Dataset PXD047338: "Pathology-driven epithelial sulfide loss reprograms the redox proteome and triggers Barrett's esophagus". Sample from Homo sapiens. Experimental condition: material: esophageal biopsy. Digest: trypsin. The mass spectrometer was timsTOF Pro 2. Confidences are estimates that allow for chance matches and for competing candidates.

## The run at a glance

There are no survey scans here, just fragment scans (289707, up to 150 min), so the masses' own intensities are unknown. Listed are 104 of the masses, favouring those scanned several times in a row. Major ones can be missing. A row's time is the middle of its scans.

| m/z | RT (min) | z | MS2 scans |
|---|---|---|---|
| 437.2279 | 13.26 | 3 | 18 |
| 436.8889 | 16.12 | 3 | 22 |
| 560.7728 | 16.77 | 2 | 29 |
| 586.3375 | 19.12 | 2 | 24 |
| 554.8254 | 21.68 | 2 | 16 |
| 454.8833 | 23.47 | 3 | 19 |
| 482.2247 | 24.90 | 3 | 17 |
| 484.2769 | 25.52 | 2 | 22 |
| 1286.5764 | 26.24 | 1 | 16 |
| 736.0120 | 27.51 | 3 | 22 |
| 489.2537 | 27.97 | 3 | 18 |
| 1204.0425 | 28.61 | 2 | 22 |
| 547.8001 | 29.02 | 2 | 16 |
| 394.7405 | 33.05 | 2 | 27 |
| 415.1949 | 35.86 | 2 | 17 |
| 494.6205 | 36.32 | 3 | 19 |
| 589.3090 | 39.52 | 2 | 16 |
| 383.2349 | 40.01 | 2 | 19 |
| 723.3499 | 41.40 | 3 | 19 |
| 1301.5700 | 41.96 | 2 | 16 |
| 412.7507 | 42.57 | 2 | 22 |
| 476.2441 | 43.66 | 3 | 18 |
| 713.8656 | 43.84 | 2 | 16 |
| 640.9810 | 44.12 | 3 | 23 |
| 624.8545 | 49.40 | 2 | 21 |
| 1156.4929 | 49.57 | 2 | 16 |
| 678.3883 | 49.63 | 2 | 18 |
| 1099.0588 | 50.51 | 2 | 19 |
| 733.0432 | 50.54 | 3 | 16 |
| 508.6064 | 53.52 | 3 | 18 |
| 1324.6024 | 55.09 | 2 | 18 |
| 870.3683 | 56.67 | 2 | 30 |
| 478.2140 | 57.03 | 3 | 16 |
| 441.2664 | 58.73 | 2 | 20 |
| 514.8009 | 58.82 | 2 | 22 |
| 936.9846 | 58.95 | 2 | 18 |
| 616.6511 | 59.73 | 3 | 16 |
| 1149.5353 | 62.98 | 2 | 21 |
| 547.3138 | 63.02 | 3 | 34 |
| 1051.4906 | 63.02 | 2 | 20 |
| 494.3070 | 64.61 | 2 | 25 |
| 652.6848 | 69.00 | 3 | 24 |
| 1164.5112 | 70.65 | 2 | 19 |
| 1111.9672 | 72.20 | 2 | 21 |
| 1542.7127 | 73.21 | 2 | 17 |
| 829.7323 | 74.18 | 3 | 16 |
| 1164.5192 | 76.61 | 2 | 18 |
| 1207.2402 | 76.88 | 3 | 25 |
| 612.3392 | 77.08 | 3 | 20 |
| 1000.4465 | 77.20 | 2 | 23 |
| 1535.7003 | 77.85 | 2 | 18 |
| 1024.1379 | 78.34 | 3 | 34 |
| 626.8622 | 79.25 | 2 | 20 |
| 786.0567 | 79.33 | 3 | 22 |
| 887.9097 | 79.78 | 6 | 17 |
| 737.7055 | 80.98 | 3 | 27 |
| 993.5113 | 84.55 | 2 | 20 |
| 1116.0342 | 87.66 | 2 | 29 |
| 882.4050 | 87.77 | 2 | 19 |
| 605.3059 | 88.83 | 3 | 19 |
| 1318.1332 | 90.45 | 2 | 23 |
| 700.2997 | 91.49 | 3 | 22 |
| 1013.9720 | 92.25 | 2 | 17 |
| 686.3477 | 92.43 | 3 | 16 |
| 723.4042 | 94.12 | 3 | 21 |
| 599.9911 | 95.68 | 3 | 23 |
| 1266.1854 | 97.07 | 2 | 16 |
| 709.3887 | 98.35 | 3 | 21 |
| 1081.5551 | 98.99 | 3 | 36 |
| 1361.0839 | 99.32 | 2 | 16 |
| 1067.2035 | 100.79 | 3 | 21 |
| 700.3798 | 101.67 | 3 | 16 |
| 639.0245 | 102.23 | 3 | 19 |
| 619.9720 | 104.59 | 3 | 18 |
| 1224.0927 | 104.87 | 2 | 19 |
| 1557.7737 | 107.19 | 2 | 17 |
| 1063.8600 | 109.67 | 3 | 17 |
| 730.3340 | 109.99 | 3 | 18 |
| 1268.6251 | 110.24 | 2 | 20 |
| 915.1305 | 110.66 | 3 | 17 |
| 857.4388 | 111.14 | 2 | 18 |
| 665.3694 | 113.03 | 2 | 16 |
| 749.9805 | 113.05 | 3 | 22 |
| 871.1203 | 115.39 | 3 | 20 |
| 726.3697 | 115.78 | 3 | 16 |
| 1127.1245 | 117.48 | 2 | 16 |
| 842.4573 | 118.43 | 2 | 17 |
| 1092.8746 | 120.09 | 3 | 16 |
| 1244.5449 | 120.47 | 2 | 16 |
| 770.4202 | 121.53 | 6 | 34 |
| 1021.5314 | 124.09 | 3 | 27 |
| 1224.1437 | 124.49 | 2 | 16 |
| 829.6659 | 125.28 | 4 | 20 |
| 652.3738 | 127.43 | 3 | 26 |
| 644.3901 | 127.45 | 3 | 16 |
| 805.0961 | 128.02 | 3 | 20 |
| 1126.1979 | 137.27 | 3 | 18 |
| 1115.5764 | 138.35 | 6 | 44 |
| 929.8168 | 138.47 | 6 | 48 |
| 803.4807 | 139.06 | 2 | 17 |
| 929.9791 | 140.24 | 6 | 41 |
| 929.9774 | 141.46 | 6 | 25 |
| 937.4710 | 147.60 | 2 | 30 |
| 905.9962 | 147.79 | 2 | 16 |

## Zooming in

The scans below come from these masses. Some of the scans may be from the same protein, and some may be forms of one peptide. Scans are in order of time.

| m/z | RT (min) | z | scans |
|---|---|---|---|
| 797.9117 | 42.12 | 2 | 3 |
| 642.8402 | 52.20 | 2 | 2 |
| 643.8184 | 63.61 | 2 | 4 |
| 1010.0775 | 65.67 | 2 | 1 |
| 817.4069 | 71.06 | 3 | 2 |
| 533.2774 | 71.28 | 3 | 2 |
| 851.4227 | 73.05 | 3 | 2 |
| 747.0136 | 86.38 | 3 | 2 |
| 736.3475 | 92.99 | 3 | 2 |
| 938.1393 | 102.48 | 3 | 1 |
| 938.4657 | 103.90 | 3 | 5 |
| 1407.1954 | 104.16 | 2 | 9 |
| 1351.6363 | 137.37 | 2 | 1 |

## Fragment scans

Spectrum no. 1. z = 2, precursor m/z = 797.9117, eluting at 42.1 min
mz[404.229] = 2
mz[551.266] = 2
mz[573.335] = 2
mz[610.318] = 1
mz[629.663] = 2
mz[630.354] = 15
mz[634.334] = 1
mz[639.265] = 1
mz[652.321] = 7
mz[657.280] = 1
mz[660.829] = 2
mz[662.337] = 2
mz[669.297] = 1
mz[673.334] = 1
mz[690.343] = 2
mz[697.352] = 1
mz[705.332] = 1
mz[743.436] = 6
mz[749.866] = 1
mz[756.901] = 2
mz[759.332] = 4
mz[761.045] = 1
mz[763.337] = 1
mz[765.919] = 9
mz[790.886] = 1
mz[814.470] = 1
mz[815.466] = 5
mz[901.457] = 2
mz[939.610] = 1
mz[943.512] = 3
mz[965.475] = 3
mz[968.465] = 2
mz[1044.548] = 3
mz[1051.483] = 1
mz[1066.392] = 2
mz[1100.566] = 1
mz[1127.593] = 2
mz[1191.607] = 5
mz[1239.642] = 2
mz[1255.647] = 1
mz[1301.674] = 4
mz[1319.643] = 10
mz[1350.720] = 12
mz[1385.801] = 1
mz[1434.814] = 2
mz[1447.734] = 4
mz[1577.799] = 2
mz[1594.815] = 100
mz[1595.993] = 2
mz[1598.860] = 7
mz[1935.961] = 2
Identified fragments: 573.335 [y(5)], 630.354 [y(6) +G], 743.436 [y(7) +I], 814.470 [y(8) +A], 943.512 [y(9) +E], 1044.548 [y(10) +T], 1191.607 [y(11) +M(ox)], 1319.643 [y(12) +Q], 1447.734 [y(13) +K], 404.229 [b(3) +FKQ], 551.266 [b(4) +M(ox)], 652.321 [b(5) +T], 965.475 [b(8) +EAI], 1127.593 [y(11)-CH4SO], 1301.674 [y(12)-H2O], 763.337 [b(6)-H2O], 765.919 [precursor-CH4SO++], 1594.815 [precursor]
Candidate: FKQM(ox)TEAIGPSTIR (0.99)
From: Major vault protein (MVP, Q14764)

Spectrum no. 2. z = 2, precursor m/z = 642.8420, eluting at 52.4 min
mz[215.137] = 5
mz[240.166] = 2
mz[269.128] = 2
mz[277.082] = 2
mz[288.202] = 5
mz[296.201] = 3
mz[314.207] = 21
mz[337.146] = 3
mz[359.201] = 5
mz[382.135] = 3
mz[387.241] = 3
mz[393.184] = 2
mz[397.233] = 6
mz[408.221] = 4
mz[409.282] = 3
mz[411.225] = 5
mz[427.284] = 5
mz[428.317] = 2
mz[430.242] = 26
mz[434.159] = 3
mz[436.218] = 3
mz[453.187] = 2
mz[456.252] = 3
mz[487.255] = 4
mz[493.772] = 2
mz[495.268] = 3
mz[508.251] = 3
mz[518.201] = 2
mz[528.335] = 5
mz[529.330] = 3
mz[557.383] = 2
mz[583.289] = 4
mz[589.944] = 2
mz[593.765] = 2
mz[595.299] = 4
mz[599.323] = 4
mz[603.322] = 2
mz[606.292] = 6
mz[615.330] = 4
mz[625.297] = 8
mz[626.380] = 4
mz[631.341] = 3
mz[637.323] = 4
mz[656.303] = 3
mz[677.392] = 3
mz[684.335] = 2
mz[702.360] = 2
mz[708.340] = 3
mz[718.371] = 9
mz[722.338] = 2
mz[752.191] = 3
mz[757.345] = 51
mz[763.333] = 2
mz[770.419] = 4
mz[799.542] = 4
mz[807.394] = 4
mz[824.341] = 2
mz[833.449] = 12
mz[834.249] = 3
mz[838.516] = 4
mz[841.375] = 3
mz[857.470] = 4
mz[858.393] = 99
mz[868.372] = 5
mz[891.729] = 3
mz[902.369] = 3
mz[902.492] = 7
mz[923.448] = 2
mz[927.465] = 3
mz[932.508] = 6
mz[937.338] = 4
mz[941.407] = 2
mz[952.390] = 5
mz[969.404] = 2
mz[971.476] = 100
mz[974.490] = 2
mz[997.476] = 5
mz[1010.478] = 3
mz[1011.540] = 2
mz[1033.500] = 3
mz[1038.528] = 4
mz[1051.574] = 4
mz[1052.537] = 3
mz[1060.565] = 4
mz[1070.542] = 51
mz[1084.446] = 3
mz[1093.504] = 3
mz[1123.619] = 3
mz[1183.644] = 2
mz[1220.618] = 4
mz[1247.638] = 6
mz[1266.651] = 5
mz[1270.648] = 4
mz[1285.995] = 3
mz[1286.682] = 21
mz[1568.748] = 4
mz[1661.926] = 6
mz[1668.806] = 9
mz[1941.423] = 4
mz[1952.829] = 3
Identified fragments: 359.201 [y(3) +PSR], 430.242 [y(4) +A], 757.345 [y(7) +DPD], 858.393 [y(8) +T], 971.476 [y(9) +L], 1070.542 [y(10) +V], 1183.644 [y(11) +L], 215.137 [b(2) +TL], 314.207 [b(3) +V], 427.284 [b(4) +L], 528.335 [b(5) +T], 625.297 [y(6)-NH3], 841.375 [y(8)-NH3], 1052.537 [y(10)-H2O], 296.201 [b(3)-H2O], 409.282 [b(4)-H2O]
Candidate: TLVLTDPDAPSR (0.99)
From: Phosphatidylethanolamine-binding protein 1 (PEBP1, P30086)

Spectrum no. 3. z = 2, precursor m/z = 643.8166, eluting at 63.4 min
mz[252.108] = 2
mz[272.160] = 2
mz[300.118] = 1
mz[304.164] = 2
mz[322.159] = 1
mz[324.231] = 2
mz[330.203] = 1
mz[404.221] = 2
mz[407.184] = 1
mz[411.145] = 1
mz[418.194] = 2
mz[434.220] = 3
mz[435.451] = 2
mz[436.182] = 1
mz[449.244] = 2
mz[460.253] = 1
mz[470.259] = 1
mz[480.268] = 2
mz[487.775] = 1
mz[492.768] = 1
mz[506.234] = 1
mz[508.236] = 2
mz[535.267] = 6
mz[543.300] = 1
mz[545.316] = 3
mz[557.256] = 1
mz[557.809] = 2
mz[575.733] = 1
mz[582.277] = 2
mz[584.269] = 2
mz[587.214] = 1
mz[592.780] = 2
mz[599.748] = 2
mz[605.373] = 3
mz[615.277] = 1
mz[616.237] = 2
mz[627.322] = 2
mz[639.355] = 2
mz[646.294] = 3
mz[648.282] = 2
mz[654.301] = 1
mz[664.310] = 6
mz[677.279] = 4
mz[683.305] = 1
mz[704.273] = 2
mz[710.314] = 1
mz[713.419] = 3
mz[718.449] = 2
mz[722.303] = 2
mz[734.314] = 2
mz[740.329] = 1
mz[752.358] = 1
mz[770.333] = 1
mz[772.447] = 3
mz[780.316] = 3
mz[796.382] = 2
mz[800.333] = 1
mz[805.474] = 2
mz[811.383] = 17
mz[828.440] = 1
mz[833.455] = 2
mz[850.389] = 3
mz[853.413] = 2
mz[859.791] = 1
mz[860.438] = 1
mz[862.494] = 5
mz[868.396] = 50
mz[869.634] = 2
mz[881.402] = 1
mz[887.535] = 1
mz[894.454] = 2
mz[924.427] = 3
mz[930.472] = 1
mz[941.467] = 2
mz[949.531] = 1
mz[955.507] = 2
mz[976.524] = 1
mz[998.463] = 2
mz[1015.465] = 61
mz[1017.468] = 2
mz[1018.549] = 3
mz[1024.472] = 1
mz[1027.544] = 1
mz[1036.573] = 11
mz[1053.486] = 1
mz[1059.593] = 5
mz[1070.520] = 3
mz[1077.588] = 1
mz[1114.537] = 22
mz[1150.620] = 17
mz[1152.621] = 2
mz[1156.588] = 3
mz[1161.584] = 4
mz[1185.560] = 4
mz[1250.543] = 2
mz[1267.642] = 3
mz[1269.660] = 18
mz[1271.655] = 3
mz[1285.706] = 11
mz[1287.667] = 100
Identified fragments: 434.220 [y(4)], 535.267 [y(5) +T], 664.310 [y(6) +E], 811.383 [y(7) +F], 868.396 [y(8) +G], 1015.465 [y(9) +F], 508.236 [y(9)++], 1114.537 [y(10) +V], 1185.560 [y(11) +A], 272.160 [b(3) +TAV], 752.358 [b(7)], 853.413 [b(8) +T], 646.294 [y(6)-H2O], 850.389 [y(8)-H2O], 304.164 [VFG internal]
Candidate: TAVFGFETSEAK (0.99)
From: Major vault protein (MVP, Q14764)
Another precursor seems to contribute: HNSSGSILFLGR (2+, m/z 644.34): 252.108 [b(2)], 605.373 [y(5)], 683.305 [b(7)], 1036.573 [y(10)], 1150.620 [y(11)]

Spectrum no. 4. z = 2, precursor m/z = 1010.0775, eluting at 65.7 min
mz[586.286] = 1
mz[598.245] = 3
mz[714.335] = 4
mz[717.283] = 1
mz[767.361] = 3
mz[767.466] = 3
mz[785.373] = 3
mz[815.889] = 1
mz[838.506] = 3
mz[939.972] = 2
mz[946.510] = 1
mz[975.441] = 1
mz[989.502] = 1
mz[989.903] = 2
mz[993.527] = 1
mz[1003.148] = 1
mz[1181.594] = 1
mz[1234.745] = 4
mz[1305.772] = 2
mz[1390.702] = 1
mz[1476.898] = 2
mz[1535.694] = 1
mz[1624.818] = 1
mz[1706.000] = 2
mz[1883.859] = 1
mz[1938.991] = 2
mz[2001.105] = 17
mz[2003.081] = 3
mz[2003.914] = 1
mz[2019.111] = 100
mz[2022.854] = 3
Identified fragments: 767.466 [y(7)], 838.506 [y(8) +A], 1234.745 [y(12)], 1305.772 [y(13) +A], 1706.000 [y(17)], 714.335 [b(7)], 785.373 [b(8) +A], 1181.594 [b(12)], 598.245 [b(6)-NH3], 767.361 [b(8)-H2O], 2019.111 [precursor]
Candidate: QGQETAVAPSLVAPALNKPK (0.90)
From: Microtubule-associated protein RP/EB family member 1 (MAPRE1, Q15691)

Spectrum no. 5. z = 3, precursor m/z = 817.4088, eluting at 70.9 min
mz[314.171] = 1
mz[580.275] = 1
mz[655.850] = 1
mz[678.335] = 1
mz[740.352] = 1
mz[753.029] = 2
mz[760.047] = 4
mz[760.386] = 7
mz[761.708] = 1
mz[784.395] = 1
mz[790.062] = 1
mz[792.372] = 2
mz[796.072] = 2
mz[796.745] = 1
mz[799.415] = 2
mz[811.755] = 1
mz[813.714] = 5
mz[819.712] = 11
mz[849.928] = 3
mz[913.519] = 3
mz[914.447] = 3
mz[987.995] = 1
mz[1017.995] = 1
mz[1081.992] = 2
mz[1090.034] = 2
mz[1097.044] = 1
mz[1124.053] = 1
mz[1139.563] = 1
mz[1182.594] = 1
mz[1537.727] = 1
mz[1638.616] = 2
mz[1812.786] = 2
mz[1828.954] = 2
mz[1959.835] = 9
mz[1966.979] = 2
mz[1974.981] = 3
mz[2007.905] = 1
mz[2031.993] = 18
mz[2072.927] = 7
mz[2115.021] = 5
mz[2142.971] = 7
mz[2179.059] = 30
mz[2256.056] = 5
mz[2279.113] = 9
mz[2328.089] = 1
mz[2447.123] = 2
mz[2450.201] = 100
Identified fragments: 913.519 [y(8)], 1182.594 [y(11) +GPD], 655.850 [y(12)++ +K], 799.415 [y(15)++ +SEA], 849.928 [y(16)++ +T], 914.447 [y(17)++ +E], 1974.981 [y(18) +F], 987.995 [y(18)++], 2031.993 [y(19) +G], 1139.563 [y(21)++ +VF], 760.047 [y(21)+++], 1537.727 [b(15)], 1812.786 [b(18) +GM(ox)A], 2179.059 [b(21) +LPR], 1090.034 [b(21)++], 760.386 [y(21)+++ iso1]
Candidate: TAVFGFETSEAKGPDGM(ox)ALPRPR (0.99)
From: Major vault protein (MVP, Q14764)

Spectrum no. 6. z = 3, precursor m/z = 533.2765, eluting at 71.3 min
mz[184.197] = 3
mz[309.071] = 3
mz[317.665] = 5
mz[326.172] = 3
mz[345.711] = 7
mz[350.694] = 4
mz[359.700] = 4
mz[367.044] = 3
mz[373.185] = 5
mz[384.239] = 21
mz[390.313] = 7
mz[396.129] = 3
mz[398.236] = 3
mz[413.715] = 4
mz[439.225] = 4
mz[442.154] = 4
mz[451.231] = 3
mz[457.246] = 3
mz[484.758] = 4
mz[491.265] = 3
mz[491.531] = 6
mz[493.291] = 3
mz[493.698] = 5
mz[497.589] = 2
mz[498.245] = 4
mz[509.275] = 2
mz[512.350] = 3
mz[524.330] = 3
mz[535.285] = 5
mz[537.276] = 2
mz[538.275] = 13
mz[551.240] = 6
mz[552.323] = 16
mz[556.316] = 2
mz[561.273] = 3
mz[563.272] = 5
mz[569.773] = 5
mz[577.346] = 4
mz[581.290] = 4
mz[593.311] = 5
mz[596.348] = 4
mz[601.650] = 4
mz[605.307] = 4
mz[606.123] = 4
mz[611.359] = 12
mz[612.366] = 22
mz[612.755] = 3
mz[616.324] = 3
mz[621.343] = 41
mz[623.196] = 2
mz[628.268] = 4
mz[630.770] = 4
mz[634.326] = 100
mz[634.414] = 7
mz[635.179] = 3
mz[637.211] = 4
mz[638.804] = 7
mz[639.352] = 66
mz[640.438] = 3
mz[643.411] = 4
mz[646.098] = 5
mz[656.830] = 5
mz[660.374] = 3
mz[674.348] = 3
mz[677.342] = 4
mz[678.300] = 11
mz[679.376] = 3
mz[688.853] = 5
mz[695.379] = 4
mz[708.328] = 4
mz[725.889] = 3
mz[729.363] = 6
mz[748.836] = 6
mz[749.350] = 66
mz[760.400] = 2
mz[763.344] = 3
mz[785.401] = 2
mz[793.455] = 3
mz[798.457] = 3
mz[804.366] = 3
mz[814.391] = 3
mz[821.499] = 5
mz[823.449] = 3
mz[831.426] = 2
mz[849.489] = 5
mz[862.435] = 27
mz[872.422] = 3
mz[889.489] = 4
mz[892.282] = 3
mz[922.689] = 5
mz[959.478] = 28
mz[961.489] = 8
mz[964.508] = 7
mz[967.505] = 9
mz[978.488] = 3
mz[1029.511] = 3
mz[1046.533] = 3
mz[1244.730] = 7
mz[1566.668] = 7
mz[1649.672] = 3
Identified fragments: 537.276 [y(4)], 634.326 [y(5) +P], 317.665 [y(5)++], 749.350 [y(6) +D], 862.435 [y(7) +I], 959.478 [y(8) +P], 1046.533 [y(9) +S], 384.239 [b(4)], 552.323 [b(6) +PA], 639.352 [b(7) +S], 849.489 [b(9) +PI], 964.508 [b(10) +D], 373.185 [y(3)-NH3], 616.324 [y(5)-H2O], 1029.511 [y(9)-NH3], 535.285 [b(6)-NH3], 621.343 [b(7)-H2O], 359.700 [b(8)-H2O++], 524.330 [a(6)], 611.359 [a(7)], 581.290 [PASPID internal]
Candidate: RGGIPASPIDPFQSR (0.90)
From: E3 ubiquitin-protein ligase TRIM47 (TRIM47, Q96LD4)

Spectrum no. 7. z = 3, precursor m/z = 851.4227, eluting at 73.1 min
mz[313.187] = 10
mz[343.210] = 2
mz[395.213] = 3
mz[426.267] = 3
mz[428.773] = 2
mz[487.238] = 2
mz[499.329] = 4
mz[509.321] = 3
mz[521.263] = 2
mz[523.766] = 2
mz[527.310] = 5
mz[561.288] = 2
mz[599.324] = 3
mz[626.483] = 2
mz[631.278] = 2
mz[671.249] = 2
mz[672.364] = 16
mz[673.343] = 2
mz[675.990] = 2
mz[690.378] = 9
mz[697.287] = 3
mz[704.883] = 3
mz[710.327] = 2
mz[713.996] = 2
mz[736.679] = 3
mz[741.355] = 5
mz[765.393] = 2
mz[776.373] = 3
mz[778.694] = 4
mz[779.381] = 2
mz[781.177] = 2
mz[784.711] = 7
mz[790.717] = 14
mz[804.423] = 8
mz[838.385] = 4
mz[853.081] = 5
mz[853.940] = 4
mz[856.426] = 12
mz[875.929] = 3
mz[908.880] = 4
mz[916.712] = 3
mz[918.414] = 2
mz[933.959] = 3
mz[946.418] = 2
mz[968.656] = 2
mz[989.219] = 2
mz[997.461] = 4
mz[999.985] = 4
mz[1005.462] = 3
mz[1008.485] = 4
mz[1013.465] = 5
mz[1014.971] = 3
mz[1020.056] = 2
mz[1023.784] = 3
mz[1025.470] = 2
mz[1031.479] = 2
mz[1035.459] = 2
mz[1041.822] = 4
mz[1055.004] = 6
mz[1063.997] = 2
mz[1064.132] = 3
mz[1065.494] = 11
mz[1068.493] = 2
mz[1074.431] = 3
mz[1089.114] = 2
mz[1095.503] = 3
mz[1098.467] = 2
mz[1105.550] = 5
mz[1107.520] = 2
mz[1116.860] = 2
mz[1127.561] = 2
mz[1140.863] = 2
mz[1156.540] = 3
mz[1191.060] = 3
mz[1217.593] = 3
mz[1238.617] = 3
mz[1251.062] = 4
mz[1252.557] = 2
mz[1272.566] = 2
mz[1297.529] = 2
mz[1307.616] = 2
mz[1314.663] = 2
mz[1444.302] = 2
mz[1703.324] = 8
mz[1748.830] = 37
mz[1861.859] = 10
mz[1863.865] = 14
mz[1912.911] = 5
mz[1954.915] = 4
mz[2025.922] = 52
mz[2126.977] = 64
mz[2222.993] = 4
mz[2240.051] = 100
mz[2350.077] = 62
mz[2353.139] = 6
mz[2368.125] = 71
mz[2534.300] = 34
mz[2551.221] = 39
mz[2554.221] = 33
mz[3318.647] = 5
Identified fragments: 1008.485 [y(9)], 1105.550 [y(10) +P], 1748.830 [y(16)], 2025.922 [y(18) +YN], 1013.465 [y(18)++], 2126.977 [y(19) +T], 1063.997 [y(19)++], 2240.051 [y(20) +L], 2368.125 [y(21) +Q], 313.187 [b(3) +AIQ], 426.267 [b(4) +L], 527.310 [b(5) +T], 690.378 [b(6) +Y], 804.423 [b(7) +N], 1025.470 [b(18)++], 1055.004 [y(19)-H2O++], 2222.993 [y(20)-NH3], 2350.077 [y(21)-H2O], 672.364 [b(6)-H2O], 673.343 [b(6)-NH3]
Candidate: AIQLTYNPDESSKPNM(diox)IDAATLK (0.30); something else (0.70)
From: Fibrinogen gamma chain (FGG, P02679), if the peptide is right

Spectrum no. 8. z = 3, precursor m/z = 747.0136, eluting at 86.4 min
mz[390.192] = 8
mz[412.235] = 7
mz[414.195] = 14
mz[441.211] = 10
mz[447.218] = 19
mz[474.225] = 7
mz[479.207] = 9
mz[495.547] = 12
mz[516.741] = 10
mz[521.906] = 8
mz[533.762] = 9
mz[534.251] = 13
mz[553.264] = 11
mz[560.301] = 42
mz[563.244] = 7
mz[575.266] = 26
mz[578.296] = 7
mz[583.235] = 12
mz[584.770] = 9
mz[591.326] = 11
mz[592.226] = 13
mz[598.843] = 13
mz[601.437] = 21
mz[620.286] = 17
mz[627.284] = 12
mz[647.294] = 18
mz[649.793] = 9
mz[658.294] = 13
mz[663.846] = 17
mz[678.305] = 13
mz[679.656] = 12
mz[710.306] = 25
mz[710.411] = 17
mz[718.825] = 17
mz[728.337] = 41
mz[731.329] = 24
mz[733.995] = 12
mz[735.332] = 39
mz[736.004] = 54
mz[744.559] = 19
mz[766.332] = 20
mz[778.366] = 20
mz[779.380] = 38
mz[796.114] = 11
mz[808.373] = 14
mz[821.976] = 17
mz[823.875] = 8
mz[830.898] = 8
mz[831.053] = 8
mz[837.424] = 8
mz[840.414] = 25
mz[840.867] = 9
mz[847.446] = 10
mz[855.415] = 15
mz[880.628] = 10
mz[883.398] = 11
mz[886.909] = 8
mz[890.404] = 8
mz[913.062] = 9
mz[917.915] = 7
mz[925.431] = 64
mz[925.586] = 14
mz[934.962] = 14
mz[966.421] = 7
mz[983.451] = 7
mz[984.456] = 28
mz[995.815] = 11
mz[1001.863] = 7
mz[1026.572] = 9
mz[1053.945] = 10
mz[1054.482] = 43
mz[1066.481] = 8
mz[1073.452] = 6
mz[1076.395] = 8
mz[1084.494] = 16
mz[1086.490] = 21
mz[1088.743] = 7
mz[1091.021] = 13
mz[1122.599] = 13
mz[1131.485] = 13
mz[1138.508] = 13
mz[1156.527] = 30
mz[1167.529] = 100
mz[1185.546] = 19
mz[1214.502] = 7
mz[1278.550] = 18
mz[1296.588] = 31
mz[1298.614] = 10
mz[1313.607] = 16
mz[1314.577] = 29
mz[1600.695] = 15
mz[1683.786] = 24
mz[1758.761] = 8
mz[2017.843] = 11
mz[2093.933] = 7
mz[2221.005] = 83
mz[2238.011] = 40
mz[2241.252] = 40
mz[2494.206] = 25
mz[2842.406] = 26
Identified fragments: 390.192 [y(3) +NEK], 447.218 [y(4) +G], 560.301 [y(5) +L], 778.366 [y(6) +W(diox)], 925.431 [y(7) +F], 1054.482 [y(8) +E], 1313.607 [y(11) +GTT], 728.337 [b(7)], 983.451 [b(10) +PTG], 1084.494 [b(11) +T], 1185.546 [b(12) +T], 1314.577 [b(13) +E], 731.329 [b(14)++ +F], 1138.508 [y(9)-NH3], 620.286 [y(10)-NH3++], 1066.481 [b(11)-H2O], 1167.529 [b(12)-H2O], 1296.588 [b(13)-H2O], 414.195 [LGNE internal], 479.207 [TTEF internal]
Candidate: EGFGHLSPTGTTEFW(diox)LGNEK (0.90)
From: Fibrinogen gamma chain (FGG, P02679)

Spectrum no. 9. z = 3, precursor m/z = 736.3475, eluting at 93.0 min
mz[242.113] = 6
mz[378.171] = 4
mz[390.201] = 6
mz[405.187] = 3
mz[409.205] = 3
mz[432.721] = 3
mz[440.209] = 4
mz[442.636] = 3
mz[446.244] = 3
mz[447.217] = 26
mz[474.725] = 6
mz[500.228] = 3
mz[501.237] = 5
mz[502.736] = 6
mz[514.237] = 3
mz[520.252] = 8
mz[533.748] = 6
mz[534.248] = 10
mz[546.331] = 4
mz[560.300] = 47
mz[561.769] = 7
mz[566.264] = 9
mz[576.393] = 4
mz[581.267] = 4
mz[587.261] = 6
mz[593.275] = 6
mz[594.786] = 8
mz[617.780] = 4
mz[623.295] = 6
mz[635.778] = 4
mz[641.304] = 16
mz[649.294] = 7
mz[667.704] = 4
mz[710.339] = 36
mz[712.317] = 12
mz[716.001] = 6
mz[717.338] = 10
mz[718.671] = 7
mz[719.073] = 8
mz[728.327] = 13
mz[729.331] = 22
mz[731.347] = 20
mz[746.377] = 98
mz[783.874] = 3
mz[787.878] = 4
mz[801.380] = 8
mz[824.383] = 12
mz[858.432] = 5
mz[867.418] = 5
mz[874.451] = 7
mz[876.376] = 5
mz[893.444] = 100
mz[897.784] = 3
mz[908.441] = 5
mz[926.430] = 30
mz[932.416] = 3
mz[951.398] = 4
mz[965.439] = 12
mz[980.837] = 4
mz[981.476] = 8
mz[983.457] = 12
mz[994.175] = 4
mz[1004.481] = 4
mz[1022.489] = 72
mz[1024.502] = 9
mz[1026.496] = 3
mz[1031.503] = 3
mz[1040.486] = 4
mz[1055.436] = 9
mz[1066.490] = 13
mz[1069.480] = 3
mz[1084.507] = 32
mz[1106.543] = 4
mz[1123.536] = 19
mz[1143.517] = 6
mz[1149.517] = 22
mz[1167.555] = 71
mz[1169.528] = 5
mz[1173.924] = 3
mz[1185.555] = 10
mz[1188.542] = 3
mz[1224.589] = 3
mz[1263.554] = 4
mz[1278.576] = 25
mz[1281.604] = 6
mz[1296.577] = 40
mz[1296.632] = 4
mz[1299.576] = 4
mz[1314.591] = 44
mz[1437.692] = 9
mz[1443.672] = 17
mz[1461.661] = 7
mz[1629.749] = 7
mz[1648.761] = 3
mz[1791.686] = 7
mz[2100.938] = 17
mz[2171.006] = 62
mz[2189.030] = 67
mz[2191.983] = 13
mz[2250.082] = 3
Compared with scan 8, the neutral mass is about 32.00 Da lighter. Shared peaks include that scan's b(7), b(10), b(11), b(12), b(13), y(3), y(4) and y(5). Moved by the same mass: scan 8's y(6) to 746.377, y(7) to 893.444, y(8) to 1022.489, y(11) to 1281.604.
Identified fragments: 390.201 [y(3) +NEK], 447.217 [y(4) +G], 560.300 [y(5) +L], 746.377 [y(6) +W], 893.444 [y(7) +F], 1022.489 [y(8) +E], 1123.536 [y(9) +T], 1224.589 [y(10) +T], 1281.604 [y(11) +G], 783.874 [y(14)++ +SPT], 641.304 [b(6)], 728.327 [b(7) +S], 926.430 [b(9) +PT], 983.457 [b(10) +G], 1084.507 [b(11) +T], 1185.555 [b(12) +T], 593.275 [b(12)++], 1314.591 [b(13) +E], 1461.661 [b(14) +F], 731.347 [b(14)++], 824.383 [b(15)++ +W], 1004.481 [y(8)-H2O], 502.736 [y(8)-H2O++], 623.295 [b(6)-H2O], 710.339 [b(7)-H2O], 908.441 [b(9)-H2O], 965.439 [b(10)-H2O], 1066.490 [b(11)-H2O], 533.748 [b(11)-H2O++], 1167.555 [b(12)-H2O], 1296.577 [b(13)-H2O], 1443.672 [b(14)-H2O], 1629.749 [b(15)-H2O], 587.261 [PTGTTE internal]
Candidate: EGFGHLSPTGTTEFWLGNEK (0.99)
From: Fibrinogen gamma chain (FGG, P02679)

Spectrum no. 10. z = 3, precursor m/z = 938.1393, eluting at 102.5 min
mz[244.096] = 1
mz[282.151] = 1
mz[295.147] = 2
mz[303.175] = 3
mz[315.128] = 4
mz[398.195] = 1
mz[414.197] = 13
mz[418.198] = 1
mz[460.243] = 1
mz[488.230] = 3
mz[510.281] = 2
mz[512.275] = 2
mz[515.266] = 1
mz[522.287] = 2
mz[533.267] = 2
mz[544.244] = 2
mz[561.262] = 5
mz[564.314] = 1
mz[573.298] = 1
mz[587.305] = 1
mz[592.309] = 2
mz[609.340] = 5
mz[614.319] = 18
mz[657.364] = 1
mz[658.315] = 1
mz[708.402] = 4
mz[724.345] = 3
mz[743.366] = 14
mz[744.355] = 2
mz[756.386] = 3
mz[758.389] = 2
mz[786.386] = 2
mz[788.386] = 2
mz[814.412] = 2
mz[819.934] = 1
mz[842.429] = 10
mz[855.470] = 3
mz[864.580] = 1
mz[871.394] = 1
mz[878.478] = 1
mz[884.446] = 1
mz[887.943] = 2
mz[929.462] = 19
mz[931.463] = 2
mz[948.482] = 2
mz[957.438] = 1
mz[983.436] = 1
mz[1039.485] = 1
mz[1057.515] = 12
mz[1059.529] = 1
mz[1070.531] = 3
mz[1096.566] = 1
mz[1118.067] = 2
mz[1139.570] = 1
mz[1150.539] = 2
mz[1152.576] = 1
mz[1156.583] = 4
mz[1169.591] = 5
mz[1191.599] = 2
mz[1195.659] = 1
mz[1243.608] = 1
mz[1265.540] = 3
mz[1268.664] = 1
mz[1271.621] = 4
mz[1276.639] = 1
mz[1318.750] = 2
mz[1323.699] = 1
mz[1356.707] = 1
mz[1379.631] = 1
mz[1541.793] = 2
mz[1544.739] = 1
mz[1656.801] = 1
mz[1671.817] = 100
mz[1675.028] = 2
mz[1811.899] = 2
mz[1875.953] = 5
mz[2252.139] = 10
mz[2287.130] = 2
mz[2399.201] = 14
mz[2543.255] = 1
Identified fragments: 303.175 [y(2) +QR], 418.198 [y(3) +D], 614.319 [y(5) +PV], 743.366 [y(6) +E], 842.429 [y(7) +V], 929.462 [y(8) +S], 1057.515 [y(9) +Q], 1156.583 [y(10) +V], 1271.621 [y(11) +D], 1544.739 [y(14) +SSV], 2252.139 [y(21)], 2399.201 [y(22) +F], 244.096 [b(2) +DQ], 315.128 [b(3) +A], 414.197 [b(4) +V], 561.262 [b(5) +F], 658.315 [b(6) +P], 786.386 [b(7) +Q], 957.438 [b(9) +NG], 1070.531 [b(10) +L], 1169.591 [b(11) +V], 1268.664 [b(12) +V], 1541.793 [b(15) +SSV], 1656.801 [b(16) +D], 1139.570 [y(10)-NH3], 948.482 [y(18)-NH3++], 1118.067 [y(21)-NH3++], 1191.599 [y(22)-NH3++], 1276.639 [y(24)-NH3++], 544.244 [b(5)-NH3], 1152.576 [b(11)-NH3], 533.267 [a(5)]
Candidate: DQAVFPQNGLVVSSVDVQSVEPVDQR (0.99)
From: Major vault protein (MVP, Q14764)

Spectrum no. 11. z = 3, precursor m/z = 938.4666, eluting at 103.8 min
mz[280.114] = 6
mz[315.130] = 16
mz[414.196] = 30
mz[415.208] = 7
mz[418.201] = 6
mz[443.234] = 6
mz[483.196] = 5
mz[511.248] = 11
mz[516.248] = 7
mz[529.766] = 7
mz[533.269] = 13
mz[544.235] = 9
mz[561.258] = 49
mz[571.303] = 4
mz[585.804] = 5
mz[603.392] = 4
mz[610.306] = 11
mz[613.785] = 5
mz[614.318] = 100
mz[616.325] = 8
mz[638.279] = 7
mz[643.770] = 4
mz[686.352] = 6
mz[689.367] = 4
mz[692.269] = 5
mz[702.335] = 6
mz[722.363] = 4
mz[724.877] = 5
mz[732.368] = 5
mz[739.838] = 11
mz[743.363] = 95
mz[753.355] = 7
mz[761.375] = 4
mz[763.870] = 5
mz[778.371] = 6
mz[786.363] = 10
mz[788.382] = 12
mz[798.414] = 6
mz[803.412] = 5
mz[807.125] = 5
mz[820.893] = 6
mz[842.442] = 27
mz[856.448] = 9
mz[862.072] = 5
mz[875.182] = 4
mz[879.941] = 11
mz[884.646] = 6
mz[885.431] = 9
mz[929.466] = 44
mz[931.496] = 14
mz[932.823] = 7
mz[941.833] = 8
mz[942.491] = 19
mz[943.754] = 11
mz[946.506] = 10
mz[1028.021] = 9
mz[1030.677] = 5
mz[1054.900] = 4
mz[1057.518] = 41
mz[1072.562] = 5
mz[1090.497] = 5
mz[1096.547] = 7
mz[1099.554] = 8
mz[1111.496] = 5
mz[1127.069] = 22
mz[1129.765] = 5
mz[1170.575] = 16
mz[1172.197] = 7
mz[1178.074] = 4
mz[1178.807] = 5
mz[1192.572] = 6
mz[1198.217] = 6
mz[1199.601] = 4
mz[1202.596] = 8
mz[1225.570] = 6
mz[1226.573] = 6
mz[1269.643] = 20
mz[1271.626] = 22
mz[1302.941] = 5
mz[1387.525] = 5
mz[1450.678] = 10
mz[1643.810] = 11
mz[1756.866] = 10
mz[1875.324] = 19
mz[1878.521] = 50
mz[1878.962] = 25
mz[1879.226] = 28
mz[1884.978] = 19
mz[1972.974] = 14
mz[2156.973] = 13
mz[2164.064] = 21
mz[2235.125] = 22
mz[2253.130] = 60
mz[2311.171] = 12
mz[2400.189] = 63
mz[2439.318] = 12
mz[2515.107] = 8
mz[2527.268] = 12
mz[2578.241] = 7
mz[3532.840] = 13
Against scan 10, this peptide measures about 0.98 Da heavier. The peaks in common include scan 10's b(5), y(3), y(5), y(6), y(7), y(8), y(9) and y(11). Moved by the same mass: scan 10's b(11) to 1170.575, b(12) to 1269.643, y(21) to 2253.130, y(22) to 2400.189.
Identified fragments: 418.201 [y(3) +DQR], 614.318 [y(5) +PV], 743.363 [y(6) +E], 842.442 [y(7) +V], 929.466 [y(8) +S], 1057.518 [y(9) +Q], 1271.626 [y(11) +DV], 1643.810 [y(15)], 2253.130 [y(21)], 1127.069 [y(21)++], 2400.189 [y(22) +F], 315.130 [b(3) +DQA], 414.196 [b(4) +V], 561.258 [b(5) +F], 786.363 [b(7) +PQ], 1170.575 [b(11)], 1269.643 [b(12) +V], 1756.866 [b(17)], 763.870 [y(14)-H2O++], 2235.125 [y(21)-H2O], 544.235 [b(5)-NH3], 533.269 [a(5)], 511.248 [PQN(deam)GL internal]
Candidate: DQAVFPQN(deam)GLVVSSVDVQSVEPVDQR (0.90)
From: Major vault protein (MVP, Q14764)

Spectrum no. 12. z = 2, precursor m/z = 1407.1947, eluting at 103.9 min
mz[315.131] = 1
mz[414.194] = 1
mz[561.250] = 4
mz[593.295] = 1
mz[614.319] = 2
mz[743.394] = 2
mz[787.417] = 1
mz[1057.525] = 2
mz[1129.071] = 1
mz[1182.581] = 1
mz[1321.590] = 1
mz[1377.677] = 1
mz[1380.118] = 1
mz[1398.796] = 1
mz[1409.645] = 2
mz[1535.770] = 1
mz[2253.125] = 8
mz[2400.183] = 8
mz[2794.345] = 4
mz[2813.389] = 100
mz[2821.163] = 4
The same neutral mass as scan 11, in a different charge state and at about the same time. Recurring here: that scan's b(3), b(4), y(5), y(9), y(21) and y(22).
Identified fragments: 614.319 [y(5)], 1057.525 [y(9)], 2253.125 [y(21)], 2400.183 [y(22) +F], 315.131 [b(3) +DQA], 414.194 [b(4) +V], 2813.389 [precursor]
Candidate: DQAVFPQN(deam)GLVVSSVDVQSVEPVDQR (0.55); something else (0.45)
From: Major vault protein (MVP, Q14764), if the peptide is right

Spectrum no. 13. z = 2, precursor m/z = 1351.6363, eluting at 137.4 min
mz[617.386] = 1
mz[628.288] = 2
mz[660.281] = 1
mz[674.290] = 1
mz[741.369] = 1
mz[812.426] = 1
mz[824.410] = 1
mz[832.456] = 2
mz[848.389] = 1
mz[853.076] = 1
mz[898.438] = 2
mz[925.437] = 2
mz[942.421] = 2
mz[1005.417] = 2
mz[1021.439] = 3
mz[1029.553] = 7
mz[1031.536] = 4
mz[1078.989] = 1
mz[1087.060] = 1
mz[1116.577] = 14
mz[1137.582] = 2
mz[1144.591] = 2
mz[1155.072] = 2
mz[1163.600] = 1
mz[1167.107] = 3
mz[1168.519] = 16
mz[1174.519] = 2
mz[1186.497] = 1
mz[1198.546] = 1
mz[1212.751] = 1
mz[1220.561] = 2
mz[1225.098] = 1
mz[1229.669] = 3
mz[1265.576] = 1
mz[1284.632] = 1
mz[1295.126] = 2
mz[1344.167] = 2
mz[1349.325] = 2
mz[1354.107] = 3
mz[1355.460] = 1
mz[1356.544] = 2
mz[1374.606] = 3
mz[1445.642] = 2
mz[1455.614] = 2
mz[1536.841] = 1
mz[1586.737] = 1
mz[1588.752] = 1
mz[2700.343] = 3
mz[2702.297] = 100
Identified fragments: 1029.553 [y(9)], 1116.577 [y(10) +S], 1229.669 [y(11) +L], 1021.439 [b(9)], 1168.519 [b(10) +F], 1586.737 [b(14)], 1455.614 [b(13)-H2O], 2702.297 [precursor]
Candidate: TVVDESENFFSAFLSPTDVQTIQK (0.60); something else (0.40)
From: TATA element modulatory factor (TMF1, P82094), if the peptide is right

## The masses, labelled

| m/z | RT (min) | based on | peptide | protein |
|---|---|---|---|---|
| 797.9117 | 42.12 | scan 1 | FKQM(ox)TEAIGPSTIR | MVP |
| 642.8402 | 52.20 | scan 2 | TLVLTDPDAPSR | PEBP1 |
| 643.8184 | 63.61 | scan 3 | TAVFGFETSEAK | MVP |
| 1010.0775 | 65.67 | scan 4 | QGQETAVAPSLVAPALNKPK | MAPRE1 |
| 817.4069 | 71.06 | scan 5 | TAVFGFETSEAKGPDGM(ox)ALPRPR | MVP |
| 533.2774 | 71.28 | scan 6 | RGGIPASPIDPFQSR | TRIM47 |
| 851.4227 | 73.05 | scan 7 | AIQLTYNPDESSKPNM(diox)IDAATLK (only a guess) | FGG, if the peptide is right |
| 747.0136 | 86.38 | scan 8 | EGFGHLSPTGTTEFW(diox)LGNEK | FGG |
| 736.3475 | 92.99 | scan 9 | EGFGHLSPTGTTEFWLGNEK | FGG |
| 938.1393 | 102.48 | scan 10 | DQAVFPQNGLVVSSVDVQSVEPVDQR | MVP |
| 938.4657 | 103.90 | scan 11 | DQAVFPQN(deam)GLVVSSVDVQSVEPVDQR | MVP |
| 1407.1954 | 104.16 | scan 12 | DQAVFPQN(deam)GLVVSSVDVQSVEPVDQR (uncertain) | MVP, if the peptide is right |
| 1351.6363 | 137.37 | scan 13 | TVVDESENFFSAFLSPTDVQTIQK (uncertain) | TMF1, if the peptide is right |

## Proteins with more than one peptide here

- Scans 1, 3, 5, 10 and 11: 4 peptides of Major vault protein (MVP, Q14764). These scans cover residues 601-649 and 795-808 of its 893 residues. Scan 12 may belong here too.